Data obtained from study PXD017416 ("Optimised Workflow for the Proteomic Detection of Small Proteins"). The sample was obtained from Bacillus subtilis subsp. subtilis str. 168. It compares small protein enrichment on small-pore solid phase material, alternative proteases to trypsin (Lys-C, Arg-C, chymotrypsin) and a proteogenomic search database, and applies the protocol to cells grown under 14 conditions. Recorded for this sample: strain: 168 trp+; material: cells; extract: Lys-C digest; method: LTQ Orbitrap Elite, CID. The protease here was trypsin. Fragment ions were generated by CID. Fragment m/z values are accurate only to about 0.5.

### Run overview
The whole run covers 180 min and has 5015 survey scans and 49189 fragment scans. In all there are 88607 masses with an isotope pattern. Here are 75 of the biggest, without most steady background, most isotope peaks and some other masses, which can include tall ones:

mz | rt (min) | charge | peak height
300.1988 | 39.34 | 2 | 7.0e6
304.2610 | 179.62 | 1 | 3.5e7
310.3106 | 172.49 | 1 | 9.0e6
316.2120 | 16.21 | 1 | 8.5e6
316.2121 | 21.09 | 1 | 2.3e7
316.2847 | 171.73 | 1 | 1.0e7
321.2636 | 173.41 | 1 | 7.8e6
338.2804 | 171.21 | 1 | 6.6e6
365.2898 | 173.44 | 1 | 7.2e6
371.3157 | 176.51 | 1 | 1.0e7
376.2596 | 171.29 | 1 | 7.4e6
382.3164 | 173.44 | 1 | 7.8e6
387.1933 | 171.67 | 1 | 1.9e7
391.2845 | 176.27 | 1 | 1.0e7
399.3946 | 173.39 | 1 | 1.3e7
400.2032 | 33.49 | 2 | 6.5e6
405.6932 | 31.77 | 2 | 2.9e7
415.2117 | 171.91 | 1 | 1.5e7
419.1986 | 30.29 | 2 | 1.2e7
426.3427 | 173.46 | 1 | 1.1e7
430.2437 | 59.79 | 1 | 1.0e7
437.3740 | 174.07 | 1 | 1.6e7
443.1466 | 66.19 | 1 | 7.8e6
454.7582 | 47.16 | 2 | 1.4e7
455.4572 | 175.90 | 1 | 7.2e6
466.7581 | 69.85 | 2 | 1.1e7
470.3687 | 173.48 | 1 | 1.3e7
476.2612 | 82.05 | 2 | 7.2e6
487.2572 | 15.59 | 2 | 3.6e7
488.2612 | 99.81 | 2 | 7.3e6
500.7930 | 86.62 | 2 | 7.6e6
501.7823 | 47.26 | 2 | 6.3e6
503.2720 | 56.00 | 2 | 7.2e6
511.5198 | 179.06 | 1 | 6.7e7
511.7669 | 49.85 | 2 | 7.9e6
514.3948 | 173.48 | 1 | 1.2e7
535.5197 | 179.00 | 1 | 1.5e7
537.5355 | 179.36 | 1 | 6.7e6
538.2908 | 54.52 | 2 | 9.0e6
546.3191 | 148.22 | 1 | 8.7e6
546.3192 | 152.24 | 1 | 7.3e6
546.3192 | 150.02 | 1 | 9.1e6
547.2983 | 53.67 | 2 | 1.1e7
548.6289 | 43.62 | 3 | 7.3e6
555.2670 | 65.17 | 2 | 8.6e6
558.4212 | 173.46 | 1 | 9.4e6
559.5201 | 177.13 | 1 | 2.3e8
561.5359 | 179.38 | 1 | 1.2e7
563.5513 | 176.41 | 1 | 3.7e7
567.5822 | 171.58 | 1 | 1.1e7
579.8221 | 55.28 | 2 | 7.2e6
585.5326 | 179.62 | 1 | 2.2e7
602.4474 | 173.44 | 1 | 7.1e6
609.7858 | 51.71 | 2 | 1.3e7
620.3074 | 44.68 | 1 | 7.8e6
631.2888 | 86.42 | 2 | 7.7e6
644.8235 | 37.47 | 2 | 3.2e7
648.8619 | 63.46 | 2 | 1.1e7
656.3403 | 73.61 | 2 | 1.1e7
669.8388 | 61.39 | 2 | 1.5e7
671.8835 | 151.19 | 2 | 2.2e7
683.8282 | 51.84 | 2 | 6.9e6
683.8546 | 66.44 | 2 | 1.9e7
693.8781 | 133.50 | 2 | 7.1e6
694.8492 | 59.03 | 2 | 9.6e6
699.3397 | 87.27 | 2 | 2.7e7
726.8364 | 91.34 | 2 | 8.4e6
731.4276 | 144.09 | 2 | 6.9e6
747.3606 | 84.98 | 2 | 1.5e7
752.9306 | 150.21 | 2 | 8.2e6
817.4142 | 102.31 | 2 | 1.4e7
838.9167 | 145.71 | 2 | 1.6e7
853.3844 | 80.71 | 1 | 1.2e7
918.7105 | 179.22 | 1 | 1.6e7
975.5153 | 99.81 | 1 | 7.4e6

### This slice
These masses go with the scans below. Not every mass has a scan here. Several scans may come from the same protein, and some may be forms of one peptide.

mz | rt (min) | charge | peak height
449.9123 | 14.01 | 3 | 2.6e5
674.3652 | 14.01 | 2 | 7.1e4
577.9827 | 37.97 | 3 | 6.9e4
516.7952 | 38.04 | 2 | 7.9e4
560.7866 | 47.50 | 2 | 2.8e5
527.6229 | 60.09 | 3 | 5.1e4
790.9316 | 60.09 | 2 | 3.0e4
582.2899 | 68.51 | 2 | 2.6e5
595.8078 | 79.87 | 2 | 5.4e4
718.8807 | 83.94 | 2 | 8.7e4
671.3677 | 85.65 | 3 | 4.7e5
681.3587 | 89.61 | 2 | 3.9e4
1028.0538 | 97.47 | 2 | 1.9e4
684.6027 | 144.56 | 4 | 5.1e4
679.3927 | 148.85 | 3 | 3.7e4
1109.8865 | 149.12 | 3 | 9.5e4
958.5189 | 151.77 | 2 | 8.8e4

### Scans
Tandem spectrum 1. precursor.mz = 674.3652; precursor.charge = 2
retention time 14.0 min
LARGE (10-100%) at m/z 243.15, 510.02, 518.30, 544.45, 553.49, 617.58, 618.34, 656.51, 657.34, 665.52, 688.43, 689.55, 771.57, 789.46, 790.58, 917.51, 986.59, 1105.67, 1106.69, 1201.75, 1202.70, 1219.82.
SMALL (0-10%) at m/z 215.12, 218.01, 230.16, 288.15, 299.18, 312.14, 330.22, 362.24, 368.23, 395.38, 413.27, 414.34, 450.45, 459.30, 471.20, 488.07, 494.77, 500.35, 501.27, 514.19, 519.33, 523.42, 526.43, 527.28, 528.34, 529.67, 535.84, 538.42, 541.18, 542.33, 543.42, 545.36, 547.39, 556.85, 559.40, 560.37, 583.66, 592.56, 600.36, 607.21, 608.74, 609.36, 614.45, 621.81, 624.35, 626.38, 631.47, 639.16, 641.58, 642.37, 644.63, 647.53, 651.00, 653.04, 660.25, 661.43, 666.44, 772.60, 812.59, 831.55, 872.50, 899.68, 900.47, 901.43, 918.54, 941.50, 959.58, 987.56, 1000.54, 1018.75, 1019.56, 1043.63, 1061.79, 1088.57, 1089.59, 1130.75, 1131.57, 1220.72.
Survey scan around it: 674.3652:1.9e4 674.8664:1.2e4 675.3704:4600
Peaks accounted for:
- 553.49: y11++
- 665.52: precursor-H2O++
- 789.46: y8
- 617.58: y6
- 688.43: y7
- 917.51: y9
- 518.30: y5
- 1105.67: y11
- 544.45: y11-H2O++
- 790.58: y8 isotope
- 1201.75: b12
- 510.02: y10++
- 986.59: b9
- 1202.70: b12 isotope
- 1106.69: y11 isotope
- 243.15: b2
- 689.55: y7 isotope
- 600.36: y6-NH3
- 500.35: y5-H2O
- 330.22: b3
- 918.54: y9 isotope
- 362.24: y4
- 519.33: y5 isotope
- 1130.75: b11
- 660.25: b6
- 559.40: b5
- 1088.57: y11-NH3
- 987.56: b9 isotope
- 215.12: a2
- 1131.57: b11 isotope
- 542.33: b5-NH3
- 312.14: b3-H2O
- 288.15: y3-NH3
- 642.37: b6-H2O
- 541.18: b5-H2O
- 1043.63: b10
- 413.27: b4-H2O
- 1000.54: y10-H2O
- 1089.59: y11-NH3 isotope
Top hit: LESTQTAVRGSAK - 99%
From: Cell wall-associated protease (wprA, P54423)

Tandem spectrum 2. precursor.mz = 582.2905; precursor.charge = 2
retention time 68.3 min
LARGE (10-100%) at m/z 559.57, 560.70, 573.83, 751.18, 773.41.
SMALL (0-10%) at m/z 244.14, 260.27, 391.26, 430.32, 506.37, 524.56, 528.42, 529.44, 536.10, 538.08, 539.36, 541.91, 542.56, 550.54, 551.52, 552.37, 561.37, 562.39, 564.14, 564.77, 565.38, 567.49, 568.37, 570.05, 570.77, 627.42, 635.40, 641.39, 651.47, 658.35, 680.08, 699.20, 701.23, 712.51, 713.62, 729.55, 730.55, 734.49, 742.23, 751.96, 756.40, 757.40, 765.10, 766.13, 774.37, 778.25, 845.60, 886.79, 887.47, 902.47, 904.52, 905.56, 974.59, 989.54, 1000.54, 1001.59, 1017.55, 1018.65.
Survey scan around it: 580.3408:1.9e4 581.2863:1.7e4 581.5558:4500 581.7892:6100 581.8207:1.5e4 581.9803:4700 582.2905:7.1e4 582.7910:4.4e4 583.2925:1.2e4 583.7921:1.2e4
Peaks accounted for:
- 773.41: b6
- 391.26: y3
- 1017.55: b8
- 756.40: b6-NH3
- 904.52: b7
- 1000.54: b8-NH3
- 506.37: y4
- 635.40: y5
- 734.49: y6
- 1018.65: b8 isotope
- 658.35: b5
- 774.37: b6 isotope
- 887.47: b7-NH3
- 529.44: b4
- 845.60: y7-H2O
- 1001.59: b8-NH3 isotope
- 757.40: b6-NH3 isotope
- 905.56: b7 isotope
Top hit: [Carbamyl]-RTEVEDMLK - 75%
From: Cell wall-associated protease (wprA, P54423), if the peptide is right

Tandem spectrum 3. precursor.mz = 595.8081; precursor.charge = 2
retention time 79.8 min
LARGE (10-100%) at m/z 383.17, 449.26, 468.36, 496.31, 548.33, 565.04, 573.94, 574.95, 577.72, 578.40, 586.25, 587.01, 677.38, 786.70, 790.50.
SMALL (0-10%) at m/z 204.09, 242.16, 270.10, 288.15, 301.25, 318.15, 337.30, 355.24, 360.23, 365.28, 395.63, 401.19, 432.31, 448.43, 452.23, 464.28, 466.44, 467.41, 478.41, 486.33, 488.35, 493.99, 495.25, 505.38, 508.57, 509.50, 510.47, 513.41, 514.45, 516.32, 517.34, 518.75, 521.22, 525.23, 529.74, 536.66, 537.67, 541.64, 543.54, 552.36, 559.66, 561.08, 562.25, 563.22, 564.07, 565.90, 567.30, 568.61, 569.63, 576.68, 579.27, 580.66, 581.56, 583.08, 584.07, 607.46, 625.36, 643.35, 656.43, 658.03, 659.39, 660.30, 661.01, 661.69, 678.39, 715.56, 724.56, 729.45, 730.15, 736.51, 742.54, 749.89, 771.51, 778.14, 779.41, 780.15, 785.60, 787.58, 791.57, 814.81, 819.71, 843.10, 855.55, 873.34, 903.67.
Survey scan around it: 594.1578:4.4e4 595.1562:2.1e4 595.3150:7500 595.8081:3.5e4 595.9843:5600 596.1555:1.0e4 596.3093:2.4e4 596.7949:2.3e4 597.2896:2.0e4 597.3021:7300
Peaks accounted for:
- 677.38: y6
- 587.01: precursor-H2O++
- 790.50: y7
- 496.31: b5-H2O
- 548.33: y5
- 449.26: y4
- 383.17: b4-H2O
- 625.36: b6-H2O
- 514.45: b5
- 318.15: y3
- 742.54: b7
- 678.39: y6 isotope
- 855.55: b8-H2O
- 401.19: b4
- 659.39: y6-H2O
- 643.35: b6
- 288.15: b3
- 791.57: y7 isotope
- 204.09: y2
Top hit: EGTLIEVMNGK - 99%
From: Cell wall-associated protease (wprA, P54423)

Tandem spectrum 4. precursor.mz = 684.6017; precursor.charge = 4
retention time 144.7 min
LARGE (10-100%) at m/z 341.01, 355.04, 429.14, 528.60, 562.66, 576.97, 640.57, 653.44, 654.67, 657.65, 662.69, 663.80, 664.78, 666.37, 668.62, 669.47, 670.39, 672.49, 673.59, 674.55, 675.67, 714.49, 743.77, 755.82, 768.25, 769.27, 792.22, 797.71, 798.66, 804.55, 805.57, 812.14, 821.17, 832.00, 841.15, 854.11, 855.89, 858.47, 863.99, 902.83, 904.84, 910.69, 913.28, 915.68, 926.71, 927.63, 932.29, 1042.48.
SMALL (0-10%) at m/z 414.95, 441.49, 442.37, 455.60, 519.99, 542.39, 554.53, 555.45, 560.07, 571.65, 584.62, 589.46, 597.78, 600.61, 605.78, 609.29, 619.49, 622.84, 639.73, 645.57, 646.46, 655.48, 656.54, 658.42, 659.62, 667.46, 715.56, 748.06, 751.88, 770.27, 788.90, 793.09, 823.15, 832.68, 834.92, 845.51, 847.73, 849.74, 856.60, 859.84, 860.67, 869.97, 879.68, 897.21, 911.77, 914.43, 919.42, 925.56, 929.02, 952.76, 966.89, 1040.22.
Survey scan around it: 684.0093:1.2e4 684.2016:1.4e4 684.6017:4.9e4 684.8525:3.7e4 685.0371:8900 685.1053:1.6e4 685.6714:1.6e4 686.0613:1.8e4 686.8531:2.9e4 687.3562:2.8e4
Peaks accounted for:
- 797.71: b14++
- 653.44: b6
- 804.55: y6
- 902.83: b16++
- 657.65: y5
- 821.17: b21+++
- 769.27: b13++
- 805.57: y6 isotope
- 879.68: b8
- 542.39: y4
- 554.53: b5 or b10++
- 966.89: b17++
- 929.02: y15++
- 1040.22: b18++
Top hit: [Carbamyl]-AARLVVPEEVRWSGPLQFDHEEK - 65%
From: Isochorismate synthase DhbC (dhbC, P45744), if the peptide is right

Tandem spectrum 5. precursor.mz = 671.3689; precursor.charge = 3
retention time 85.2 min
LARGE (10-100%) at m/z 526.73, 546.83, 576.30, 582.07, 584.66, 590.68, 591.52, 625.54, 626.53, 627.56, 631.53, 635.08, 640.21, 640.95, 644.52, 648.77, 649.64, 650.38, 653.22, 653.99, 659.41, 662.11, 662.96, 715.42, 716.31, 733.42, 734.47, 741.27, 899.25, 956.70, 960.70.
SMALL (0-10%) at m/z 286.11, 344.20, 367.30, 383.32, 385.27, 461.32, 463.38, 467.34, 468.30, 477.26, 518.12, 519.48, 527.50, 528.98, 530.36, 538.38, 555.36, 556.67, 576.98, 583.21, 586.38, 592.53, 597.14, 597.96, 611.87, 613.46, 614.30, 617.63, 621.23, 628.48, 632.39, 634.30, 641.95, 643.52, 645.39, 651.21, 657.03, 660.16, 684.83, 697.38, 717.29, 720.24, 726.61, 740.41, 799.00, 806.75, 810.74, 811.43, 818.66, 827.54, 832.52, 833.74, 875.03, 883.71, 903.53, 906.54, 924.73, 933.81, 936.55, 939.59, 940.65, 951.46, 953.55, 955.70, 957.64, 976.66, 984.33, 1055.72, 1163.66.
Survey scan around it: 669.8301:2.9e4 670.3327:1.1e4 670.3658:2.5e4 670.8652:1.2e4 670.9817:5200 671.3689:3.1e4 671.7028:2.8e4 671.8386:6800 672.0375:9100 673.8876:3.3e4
Peaks accounted for:
- 733.42: y6
- 640.21: b13++
- 631.53: b13-H2O++
- 590.68: b12++
- 582.07: b12-H2O++
- 960.70: y9
- 734.47: y6 isotope
- 716.31: y6-NH3
- 715.42: y6-H2O
- 741.27: b7
- 899.25: y17++
- 526.73: b10++
- 644.52: b6
- 875.03: b17-H2O++
- 555.36: b11++
- 477.26: b9++
- 468.30: b9-H2O++
- 832.52: y7
- 953.55: b9
- 903.53: y8
- 717.29: y6-NH3 isotope
- 530.36: y10++
Top hit: QSGQSRPLVVGAVPFDQVK - 99%
From: Isochorismate synthase DhbC (dhbC, P45744)

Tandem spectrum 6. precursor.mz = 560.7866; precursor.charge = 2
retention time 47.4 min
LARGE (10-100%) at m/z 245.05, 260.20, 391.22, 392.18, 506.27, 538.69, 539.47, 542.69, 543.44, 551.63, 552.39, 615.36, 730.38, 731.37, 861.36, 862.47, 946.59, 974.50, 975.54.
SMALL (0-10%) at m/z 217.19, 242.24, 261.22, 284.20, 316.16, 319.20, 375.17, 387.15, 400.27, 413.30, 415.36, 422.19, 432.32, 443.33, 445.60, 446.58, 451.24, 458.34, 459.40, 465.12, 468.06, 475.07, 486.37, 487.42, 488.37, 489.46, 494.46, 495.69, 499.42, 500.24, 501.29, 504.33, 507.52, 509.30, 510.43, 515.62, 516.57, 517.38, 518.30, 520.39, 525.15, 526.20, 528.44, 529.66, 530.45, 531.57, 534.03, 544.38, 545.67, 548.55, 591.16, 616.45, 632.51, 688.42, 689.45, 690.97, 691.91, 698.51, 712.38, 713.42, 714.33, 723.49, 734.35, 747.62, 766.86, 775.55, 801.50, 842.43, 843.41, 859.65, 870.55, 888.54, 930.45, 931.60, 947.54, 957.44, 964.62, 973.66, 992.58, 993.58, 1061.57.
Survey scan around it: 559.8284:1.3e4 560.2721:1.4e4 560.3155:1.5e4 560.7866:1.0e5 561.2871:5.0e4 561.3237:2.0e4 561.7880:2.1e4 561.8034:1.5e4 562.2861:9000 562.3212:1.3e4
Peaks accounted for:
- 730.38: b6
- 974.50: b8
- 551.63: precursor-H2O++
- 861.36: b7
- 391.22: y3
- 975.54: b8 isotope
- 615.36: b5
- 731.37: b6 isotope
- 862.47: b7 isotope
- 506.27: y4
- 260.20: y2
- 486.37: b4
- 734.35: y6
- 387.15: b3
- 957.44: b8-NH3
- 843.41: b7-H2O
- 712.38: b6-H2O
- 487.42: b4 isotope
- 242.24: y2-H2O
- 616.45: b5 isotope
Top hit: RTEVEDMLK - 99%
From: Cell wall-associated protease (wprA, P54423)

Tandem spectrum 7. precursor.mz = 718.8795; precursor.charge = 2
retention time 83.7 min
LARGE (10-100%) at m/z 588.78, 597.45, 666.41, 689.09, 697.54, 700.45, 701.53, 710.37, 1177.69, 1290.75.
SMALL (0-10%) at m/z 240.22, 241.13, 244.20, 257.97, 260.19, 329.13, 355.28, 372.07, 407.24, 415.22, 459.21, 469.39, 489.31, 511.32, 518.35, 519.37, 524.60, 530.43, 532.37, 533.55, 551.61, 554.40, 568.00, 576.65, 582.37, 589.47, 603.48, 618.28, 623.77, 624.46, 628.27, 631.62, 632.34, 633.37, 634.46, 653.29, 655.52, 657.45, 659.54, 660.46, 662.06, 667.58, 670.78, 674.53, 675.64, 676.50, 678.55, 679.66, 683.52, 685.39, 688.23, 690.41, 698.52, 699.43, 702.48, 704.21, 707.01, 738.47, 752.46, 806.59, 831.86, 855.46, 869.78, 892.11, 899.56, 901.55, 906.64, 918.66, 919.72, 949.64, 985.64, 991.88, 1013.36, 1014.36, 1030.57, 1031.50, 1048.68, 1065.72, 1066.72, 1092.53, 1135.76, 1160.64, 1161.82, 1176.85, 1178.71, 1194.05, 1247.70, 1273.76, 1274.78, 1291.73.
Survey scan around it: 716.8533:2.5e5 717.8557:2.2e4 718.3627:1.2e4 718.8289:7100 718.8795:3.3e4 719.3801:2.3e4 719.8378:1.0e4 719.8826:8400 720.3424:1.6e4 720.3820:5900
Peaks accounted for:
- 710.37: precursor-H2O++
- 1290.75: b10
- 1177.69: b9
- 597.45: y9++
- 1291.73: b10 isotope
- 1030.57: b8
- 1065.72: y8
- 533.55: y8++
- 1178.71: b9 isotope
- 662.06: y10++
- 1066.72: y8 isotope
- 407.24: y3
- 1031.50: b8 isotope
- 738.47: b6
- 699.43: y5
- 260.19: y2
- 1273.76: b10-NH3
- 901.55: b7
- 1048.68: y8-NH3
- 1160.64: b9-NH3
- 582.37: b5
- 1176.85: y9-NH3
- 372.07: b3
- 1274.78: b10-NH3 isotope
Top hit: [Carbamyl]-AEQPIRYEFIK - 85%
From: Queuine tRNA-ribosyltransferase (tgt, O32053)

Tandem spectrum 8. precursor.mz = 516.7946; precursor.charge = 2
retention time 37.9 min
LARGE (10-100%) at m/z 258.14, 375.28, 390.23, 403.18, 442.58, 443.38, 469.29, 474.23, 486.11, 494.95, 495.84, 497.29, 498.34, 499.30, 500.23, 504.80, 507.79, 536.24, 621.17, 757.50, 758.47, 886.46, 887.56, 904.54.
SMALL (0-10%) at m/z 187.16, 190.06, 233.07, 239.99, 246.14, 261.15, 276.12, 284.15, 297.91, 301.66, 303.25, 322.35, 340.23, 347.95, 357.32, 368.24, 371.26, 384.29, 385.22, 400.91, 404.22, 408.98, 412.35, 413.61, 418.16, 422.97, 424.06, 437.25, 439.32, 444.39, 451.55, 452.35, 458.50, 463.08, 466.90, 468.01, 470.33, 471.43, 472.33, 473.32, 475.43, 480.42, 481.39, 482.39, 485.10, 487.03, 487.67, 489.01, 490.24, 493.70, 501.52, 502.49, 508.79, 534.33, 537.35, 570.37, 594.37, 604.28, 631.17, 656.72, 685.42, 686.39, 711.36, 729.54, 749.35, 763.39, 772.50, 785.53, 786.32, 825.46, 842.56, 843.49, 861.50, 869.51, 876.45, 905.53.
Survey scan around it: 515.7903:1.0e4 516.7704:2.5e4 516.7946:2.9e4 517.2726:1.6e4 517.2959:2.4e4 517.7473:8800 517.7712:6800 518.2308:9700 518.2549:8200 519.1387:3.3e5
Peaks accounted for:
- 507.79: precursor-H2O++
- 497.29: b4
- 886.46: b7
- 757.50: b6
- 536.24: y4
- 887.56: b7 isotope
- 469.29: a4
- 258.14: y2-H2O
- 758.47: b6 isotope
- 276.12: y2
- 537.35: y4 isotope
- 384.29: b3
- 869.51: b7-NH3
- 876.45: y7
- 594.37: b5
- 763.39: y6
Top hit: RINIPYEK - 99%
From: Ribosome maturation factor RimP (rimP, P32726)

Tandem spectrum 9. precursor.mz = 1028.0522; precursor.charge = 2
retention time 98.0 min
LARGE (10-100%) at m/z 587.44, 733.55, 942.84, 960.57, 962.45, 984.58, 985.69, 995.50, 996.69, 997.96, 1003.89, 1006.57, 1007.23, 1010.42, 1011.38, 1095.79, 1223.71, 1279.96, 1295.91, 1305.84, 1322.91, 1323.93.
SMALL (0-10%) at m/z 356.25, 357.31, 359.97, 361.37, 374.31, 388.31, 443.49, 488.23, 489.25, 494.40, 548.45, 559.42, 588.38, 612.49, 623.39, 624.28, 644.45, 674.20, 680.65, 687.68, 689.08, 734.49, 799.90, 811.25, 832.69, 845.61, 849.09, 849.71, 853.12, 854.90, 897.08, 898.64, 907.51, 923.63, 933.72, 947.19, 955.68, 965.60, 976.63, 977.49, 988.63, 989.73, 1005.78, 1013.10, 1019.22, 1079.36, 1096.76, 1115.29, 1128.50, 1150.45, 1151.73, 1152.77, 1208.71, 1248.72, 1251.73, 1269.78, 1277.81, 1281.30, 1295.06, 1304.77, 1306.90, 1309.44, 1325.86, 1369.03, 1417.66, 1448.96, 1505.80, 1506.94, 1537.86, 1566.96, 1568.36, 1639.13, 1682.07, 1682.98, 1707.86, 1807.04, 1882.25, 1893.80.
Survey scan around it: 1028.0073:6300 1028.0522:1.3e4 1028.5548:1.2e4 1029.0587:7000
Against scan 5, this peptide measures about 43.00 Da heavier. Recurring here: scan 5's y6, y7 and y9. Shifted by that mass, divided by the ion's charge: scan 5's b12++ to 612.49.
Peaks accounted for:
- 1322.91: b13
- 733.55: y6
- 1323.93: b13 isotope
- 1305.84: b13-NH3
- 942.84: y18++
- 1095.79: b10
- 1223.71: b12
- 960.57: y9
- 357.31: y3-NH3
- 933.72: y18-H2O++
- 734.49: y6 isotope
- 612.49: b12++
- 832.69: y7
- 1306.90: b13-NH3 isotope
- 1369.03: y13
- 1566.96: b15
- 1682.07: b16
- 374.31: y3
- 1096.76: b10 isotope
- 1019.22: precursor-H2O++
- 1304.77: b13-H2O
Top hit: [Carbamyl]-QSGQSRPLVVGAVPFDQVK - 90%
From: Isochorismate synthase DhbC (dhbC, P45744)

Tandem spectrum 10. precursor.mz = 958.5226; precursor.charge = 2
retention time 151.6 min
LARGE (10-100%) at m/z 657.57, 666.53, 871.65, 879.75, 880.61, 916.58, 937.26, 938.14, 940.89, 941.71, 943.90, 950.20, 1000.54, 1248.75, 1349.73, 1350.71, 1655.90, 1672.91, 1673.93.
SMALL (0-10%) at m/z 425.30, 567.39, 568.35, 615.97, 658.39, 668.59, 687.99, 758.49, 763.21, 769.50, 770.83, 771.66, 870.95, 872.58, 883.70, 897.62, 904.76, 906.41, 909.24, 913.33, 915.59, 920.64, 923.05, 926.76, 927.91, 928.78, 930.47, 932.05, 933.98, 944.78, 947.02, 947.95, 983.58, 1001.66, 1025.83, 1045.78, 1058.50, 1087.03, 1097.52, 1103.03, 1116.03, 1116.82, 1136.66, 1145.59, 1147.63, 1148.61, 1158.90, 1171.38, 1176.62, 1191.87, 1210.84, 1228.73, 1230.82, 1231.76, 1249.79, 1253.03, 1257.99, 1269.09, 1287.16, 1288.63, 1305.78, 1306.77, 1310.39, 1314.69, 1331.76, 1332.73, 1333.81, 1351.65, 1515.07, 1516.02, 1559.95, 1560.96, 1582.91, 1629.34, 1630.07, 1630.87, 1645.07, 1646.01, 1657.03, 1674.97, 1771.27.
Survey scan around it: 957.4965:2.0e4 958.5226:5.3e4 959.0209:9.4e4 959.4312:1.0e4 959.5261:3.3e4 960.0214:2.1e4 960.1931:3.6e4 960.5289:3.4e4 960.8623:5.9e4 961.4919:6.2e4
Peaks accounted for:
- 879.75: y15++
- 1672.91: b14
- 1673.93: b14 isotope
- 1000.54: b8
- 1349.73: b11
- 1350.71: b11 isotope
- 871.65: b7
- 666.53: b11-H2O++
- 1655.90: b14-NH3
- 916.58: y8
- 1248.75: b10
- 567.39: y5
- 1559.95: b13
- 1332.73: b11-NH3
- 1331.76: b11-H2O
- 1147.63: b9
- 1001.66: b8 isotope
- 1657.03: b14-NH3 isotope
- 1560.96: b13 isotope
- 1045.78: y9
- 983.58: b8-NH3
- 758.49: b6
- 1249.79: b10 isotope
- 872.58: b7 isotope
- 568.35: y5 isotope
- 1148.61: b9 isotope
- 769.50: y7
- 1333.81: b11-NH3 isotope
- 668.59: y6
Top hit: [Carbamyl]-DVMNRVLEFTTPLLPK - 80%
From: Queuine tRNA-ribosyltransferase (tgt, O32053), if the peptide is right

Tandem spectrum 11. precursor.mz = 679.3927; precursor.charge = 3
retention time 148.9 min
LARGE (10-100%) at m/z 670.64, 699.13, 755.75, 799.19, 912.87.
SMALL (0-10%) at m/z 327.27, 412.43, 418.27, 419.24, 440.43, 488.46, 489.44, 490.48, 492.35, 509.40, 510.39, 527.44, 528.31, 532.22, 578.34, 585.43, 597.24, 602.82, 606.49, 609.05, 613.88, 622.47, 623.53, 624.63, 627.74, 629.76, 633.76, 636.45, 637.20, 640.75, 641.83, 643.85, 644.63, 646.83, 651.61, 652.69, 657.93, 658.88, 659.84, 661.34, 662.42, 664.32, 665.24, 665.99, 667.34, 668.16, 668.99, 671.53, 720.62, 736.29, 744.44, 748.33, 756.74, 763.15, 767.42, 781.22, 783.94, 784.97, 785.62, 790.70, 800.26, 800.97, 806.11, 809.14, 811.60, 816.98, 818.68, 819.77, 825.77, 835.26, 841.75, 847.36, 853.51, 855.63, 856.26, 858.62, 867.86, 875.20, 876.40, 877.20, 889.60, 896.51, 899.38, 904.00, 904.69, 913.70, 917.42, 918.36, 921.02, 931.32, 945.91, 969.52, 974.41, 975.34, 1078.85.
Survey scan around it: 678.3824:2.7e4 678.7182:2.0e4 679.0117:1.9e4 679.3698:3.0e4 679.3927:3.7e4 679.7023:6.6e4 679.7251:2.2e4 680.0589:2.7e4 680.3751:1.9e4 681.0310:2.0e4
Peaks accounted for:
- 912.87: y17++
- 799.19: y15++
- 699.13: y13++
- 755.75: y14++
- 670.64: y12++
- 855.63: y16++
- 811.60: b9
- 327.27: b3
- 622.47: b6-H2O
- 509.40: b5-H2O
- 853.51: b16++
Top hit: VINLSLGGGYSRVLEFALK - 99%
From: Cell wall-associated protease (wprA, P54423)

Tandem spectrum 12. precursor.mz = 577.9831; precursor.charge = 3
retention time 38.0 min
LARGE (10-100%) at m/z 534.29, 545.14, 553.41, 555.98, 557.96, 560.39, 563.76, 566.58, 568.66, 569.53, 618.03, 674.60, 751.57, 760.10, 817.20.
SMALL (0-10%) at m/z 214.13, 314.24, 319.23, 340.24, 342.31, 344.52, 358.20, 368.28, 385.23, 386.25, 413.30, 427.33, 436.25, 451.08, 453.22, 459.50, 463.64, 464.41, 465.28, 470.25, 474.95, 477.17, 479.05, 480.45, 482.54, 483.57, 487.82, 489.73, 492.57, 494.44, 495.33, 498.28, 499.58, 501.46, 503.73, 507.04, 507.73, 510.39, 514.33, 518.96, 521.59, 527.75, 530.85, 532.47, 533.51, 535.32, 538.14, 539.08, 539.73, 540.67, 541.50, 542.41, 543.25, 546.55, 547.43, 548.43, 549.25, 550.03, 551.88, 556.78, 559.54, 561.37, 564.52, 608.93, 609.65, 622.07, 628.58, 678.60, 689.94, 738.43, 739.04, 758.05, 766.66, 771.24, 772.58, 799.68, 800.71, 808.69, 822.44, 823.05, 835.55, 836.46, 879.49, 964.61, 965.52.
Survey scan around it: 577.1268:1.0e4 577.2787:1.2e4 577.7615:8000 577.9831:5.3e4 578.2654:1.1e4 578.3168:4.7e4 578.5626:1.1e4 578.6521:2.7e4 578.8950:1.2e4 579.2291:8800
Peaks accounted for:
- 674.60: y13++
- 618.03: y12++
- 760.10: y14++
- 553.41: y11++
- 817.20: y15++
- 545.14: y15+++ or y11-NH3++
- 385.23: b3
- 498.28: b4
- 459.50: y9++
- 214.13: b2
- 386.25: b3 isotope
Top hit: VNK[Carbamyl]LESTQTAVRGSAK - 85%
From: Cell wall-associated protease (wprA, P54423)

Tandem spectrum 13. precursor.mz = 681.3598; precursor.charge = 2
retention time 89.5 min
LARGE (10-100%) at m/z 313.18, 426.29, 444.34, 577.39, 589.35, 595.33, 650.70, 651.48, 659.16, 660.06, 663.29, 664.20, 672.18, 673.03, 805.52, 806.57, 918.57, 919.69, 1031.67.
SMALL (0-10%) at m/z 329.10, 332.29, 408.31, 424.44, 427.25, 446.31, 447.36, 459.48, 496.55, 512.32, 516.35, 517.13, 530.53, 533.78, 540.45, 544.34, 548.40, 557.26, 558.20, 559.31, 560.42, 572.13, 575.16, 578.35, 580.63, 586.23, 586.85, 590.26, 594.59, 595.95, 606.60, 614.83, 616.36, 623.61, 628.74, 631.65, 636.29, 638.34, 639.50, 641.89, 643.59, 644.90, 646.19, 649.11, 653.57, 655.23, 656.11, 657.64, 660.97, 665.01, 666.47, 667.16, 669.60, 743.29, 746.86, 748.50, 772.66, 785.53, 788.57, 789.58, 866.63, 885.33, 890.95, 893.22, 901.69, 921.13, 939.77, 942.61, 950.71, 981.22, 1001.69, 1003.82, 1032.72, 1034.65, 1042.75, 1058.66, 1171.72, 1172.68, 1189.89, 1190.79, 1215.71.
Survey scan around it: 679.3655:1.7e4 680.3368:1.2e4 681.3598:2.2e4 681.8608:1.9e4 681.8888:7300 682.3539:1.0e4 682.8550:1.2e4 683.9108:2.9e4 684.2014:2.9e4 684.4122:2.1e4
Peaks accounted for:
- 672.18: precursor-H2O++
- 805.52: y7
- 918.57: y8
- 426.29: b4-H2O
- 595.33: y11++
- 919.69: y8 isotope
- 806.57: y7 isotope
- 313.18: b3-H2O
- 577.39: y5
- 1031.67: y9
- 444.34: b4
- 557.26: b5
- 446.31: y4
- 1172.68: y11-NH3
- 1032.72: y9 isotope
- 1171.72: y11-H2O
- 578.35: y5 isotope
- 785.53: b7
- 1215.71: b11
- 427.25: b4-H2O isotope
- 332.29: y3
Top hit: [Carbamyl]-EGTLIEVMNGKK - 85%
From: Cell wall-associated protease (wprA, P54423)

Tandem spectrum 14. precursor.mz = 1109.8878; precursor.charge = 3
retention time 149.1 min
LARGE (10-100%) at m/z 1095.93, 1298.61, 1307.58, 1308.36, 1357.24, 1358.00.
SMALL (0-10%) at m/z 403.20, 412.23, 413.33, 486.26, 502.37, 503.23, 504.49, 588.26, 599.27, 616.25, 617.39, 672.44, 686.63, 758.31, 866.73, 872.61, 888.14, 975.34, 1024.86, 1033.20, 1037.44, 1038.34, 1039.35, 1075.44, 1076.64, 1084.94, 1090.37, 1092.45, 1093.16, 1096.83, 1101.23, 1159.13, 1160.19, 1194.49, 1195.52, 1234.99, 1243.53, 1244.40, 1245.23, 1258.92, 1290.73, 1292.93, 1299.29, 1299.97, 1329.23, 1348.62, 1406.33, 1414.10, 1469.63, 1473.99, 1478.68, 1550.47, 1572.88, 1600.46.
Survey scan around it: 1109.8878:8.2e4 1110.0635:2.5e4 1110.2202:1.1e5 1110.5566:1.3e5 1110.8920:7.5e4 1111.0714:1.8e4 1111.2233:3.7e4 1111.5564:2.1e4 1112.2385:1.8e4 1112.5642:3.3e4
Peaks accounted for:
- 1307.58: y24++
- 1298.61: y24-NH3++ or y24-H2O++
- 616.25: b5
- 1037.44: b28+++
- 1414.10: b26++
- 503.23: b4
- 1299.97: y12
- 617.39: b5 isotope
- 1101.23: y20++
Top hit: [Carbamyl]-GIC[Carbamidomethyl]EIVPEADGQNQMETLSGRIAEALRQAK - 35%
From: Isochorismate synthase DhbC (dhbC, P45744), if the peptide is right

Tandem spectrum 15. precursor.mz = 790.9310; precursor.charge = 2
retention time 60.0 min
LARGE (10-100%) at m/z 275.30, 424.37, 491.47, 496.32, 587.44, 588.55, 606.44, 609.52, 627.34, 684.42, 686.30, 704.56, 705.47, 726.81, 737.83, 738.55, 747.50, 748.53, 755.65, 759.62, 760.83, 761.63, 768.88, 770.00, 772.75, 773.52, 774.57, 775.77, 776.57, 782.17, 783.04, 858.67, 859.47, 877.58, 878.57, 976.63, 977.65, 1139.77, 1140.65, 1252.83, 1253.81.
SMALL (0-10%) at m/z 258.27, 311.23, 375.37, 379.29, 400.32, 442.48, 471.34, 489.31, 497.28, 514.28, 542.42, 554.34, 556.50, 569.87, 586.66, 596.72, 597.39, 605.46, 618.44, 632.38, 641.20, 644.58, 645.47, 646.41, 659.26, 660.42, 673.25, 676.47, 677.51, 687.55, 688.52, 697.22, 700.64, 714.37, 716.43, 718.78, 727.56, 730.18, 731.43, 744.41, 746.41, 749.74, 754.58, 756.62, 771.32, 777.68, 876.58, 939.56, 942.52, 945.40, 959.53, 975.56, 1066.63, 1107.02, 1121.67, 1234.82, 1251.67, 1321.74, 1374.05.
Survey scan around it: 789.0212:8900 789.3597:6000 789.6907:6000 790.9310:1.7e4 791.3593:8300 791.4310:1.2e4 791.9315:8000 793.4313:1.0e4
Peaks accounted for:
- 1139.77: y10
- 877.58: y8
- 976.63: y9
- 1140.65: y10 isotope
- 782.17: precursor-H2O++
- 755.65: y14++
- 1252.83: y11
- 776.57: y7
- 424.37: b5-H2O
- 858.67: b9-H2O
- 606.44: y5
- 878.57: y8 isotope
- 491.47: y4
- 705.47: y6
- 977.65: y9 isotope
- 587.44: b6-H2O
- 275.30: y2
- 1253.81: y11 isotope
- 704.56: b7
- 975.56: b10
- 442.48: b5
- 959.53: y9-NH3
- 1234.82: y11-H2O
- 605.46: b6
- 1121.67: y10-H2O
- 311.23: b4-H2O
- 258.27: y2-NH3
- 777.68: y7 isotope
- 876.58: b9
Top hit: AGTVLYVTAVDTDKK - 99%
From: Cell wall-associated protease (wprA, P54423)

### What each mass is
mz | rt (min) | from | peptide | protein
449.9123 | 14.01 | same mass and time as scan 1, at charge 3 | LESTQTAVRGSAK | wprA
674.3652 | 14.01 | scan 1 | LESTQTAVRGSAK | wprA
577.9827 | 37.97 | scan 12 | VNK[Carbamyl]LESTQTAVRGSAK | wprA
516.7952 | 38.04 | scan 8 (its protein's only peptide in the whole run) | RINIPYEK | rimP (rests on one peptide)
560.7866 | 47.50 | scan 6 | RTEVEDMLK | wprA
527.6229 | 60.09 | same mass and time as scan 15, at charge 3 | AGTVLYVTAVDTDKK | wprA
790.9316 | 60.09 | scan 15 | AGTVLYVTAVDTDKK | wprA
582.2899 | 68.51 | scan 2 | [Carbamyl]-RTEVEDMLK (uncertain) | wprA, if the peptide is right
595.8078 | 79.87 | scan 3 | EGTLIEVMNGK | wprA
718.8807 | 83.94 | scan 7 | [Carbamyl]-AEQPIRYEFIK | tgt
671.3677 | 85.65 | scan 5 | QSGQSRPLVVGAVPFDQVK | dhbC
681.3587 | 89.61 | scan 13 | [Carbamyl]-EGTLIEVMNGKK | wprA
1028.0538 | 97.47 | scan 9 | [Carbamyl]-QSGQSRPLVVGAVPFDQVK | dhbC
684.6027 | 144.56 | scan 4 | [Carbamyl]-AARLVVPEEVRWSGPLQFDHEEK (uncertain) | dhbC, if the peptide is right
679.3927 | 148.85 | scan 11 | VINLSLGGGYSRVLEFALK | wprA
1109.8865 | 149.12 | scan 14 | [Carbamyl]-GIC[Carbamidomethyl]EIVPEADGQNQMETLSGRIAEALRQAK (only a guess) | dhbC, if the peptide is right
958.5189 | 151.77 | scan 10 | [Carbamyl]-DVMNRVLEFTTPLLPK (uncertain) | tgt, if the peptide is right

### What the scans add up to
- Scans 1, 3, 6, 11, 12, 13 and 15: 7 peptides of Cell wall-associated protease (wprA, P54423). These scans cover residues 555-573, 672-680, 738-765 and 869-883 of its 894 residues. Scan 2 may belong here too.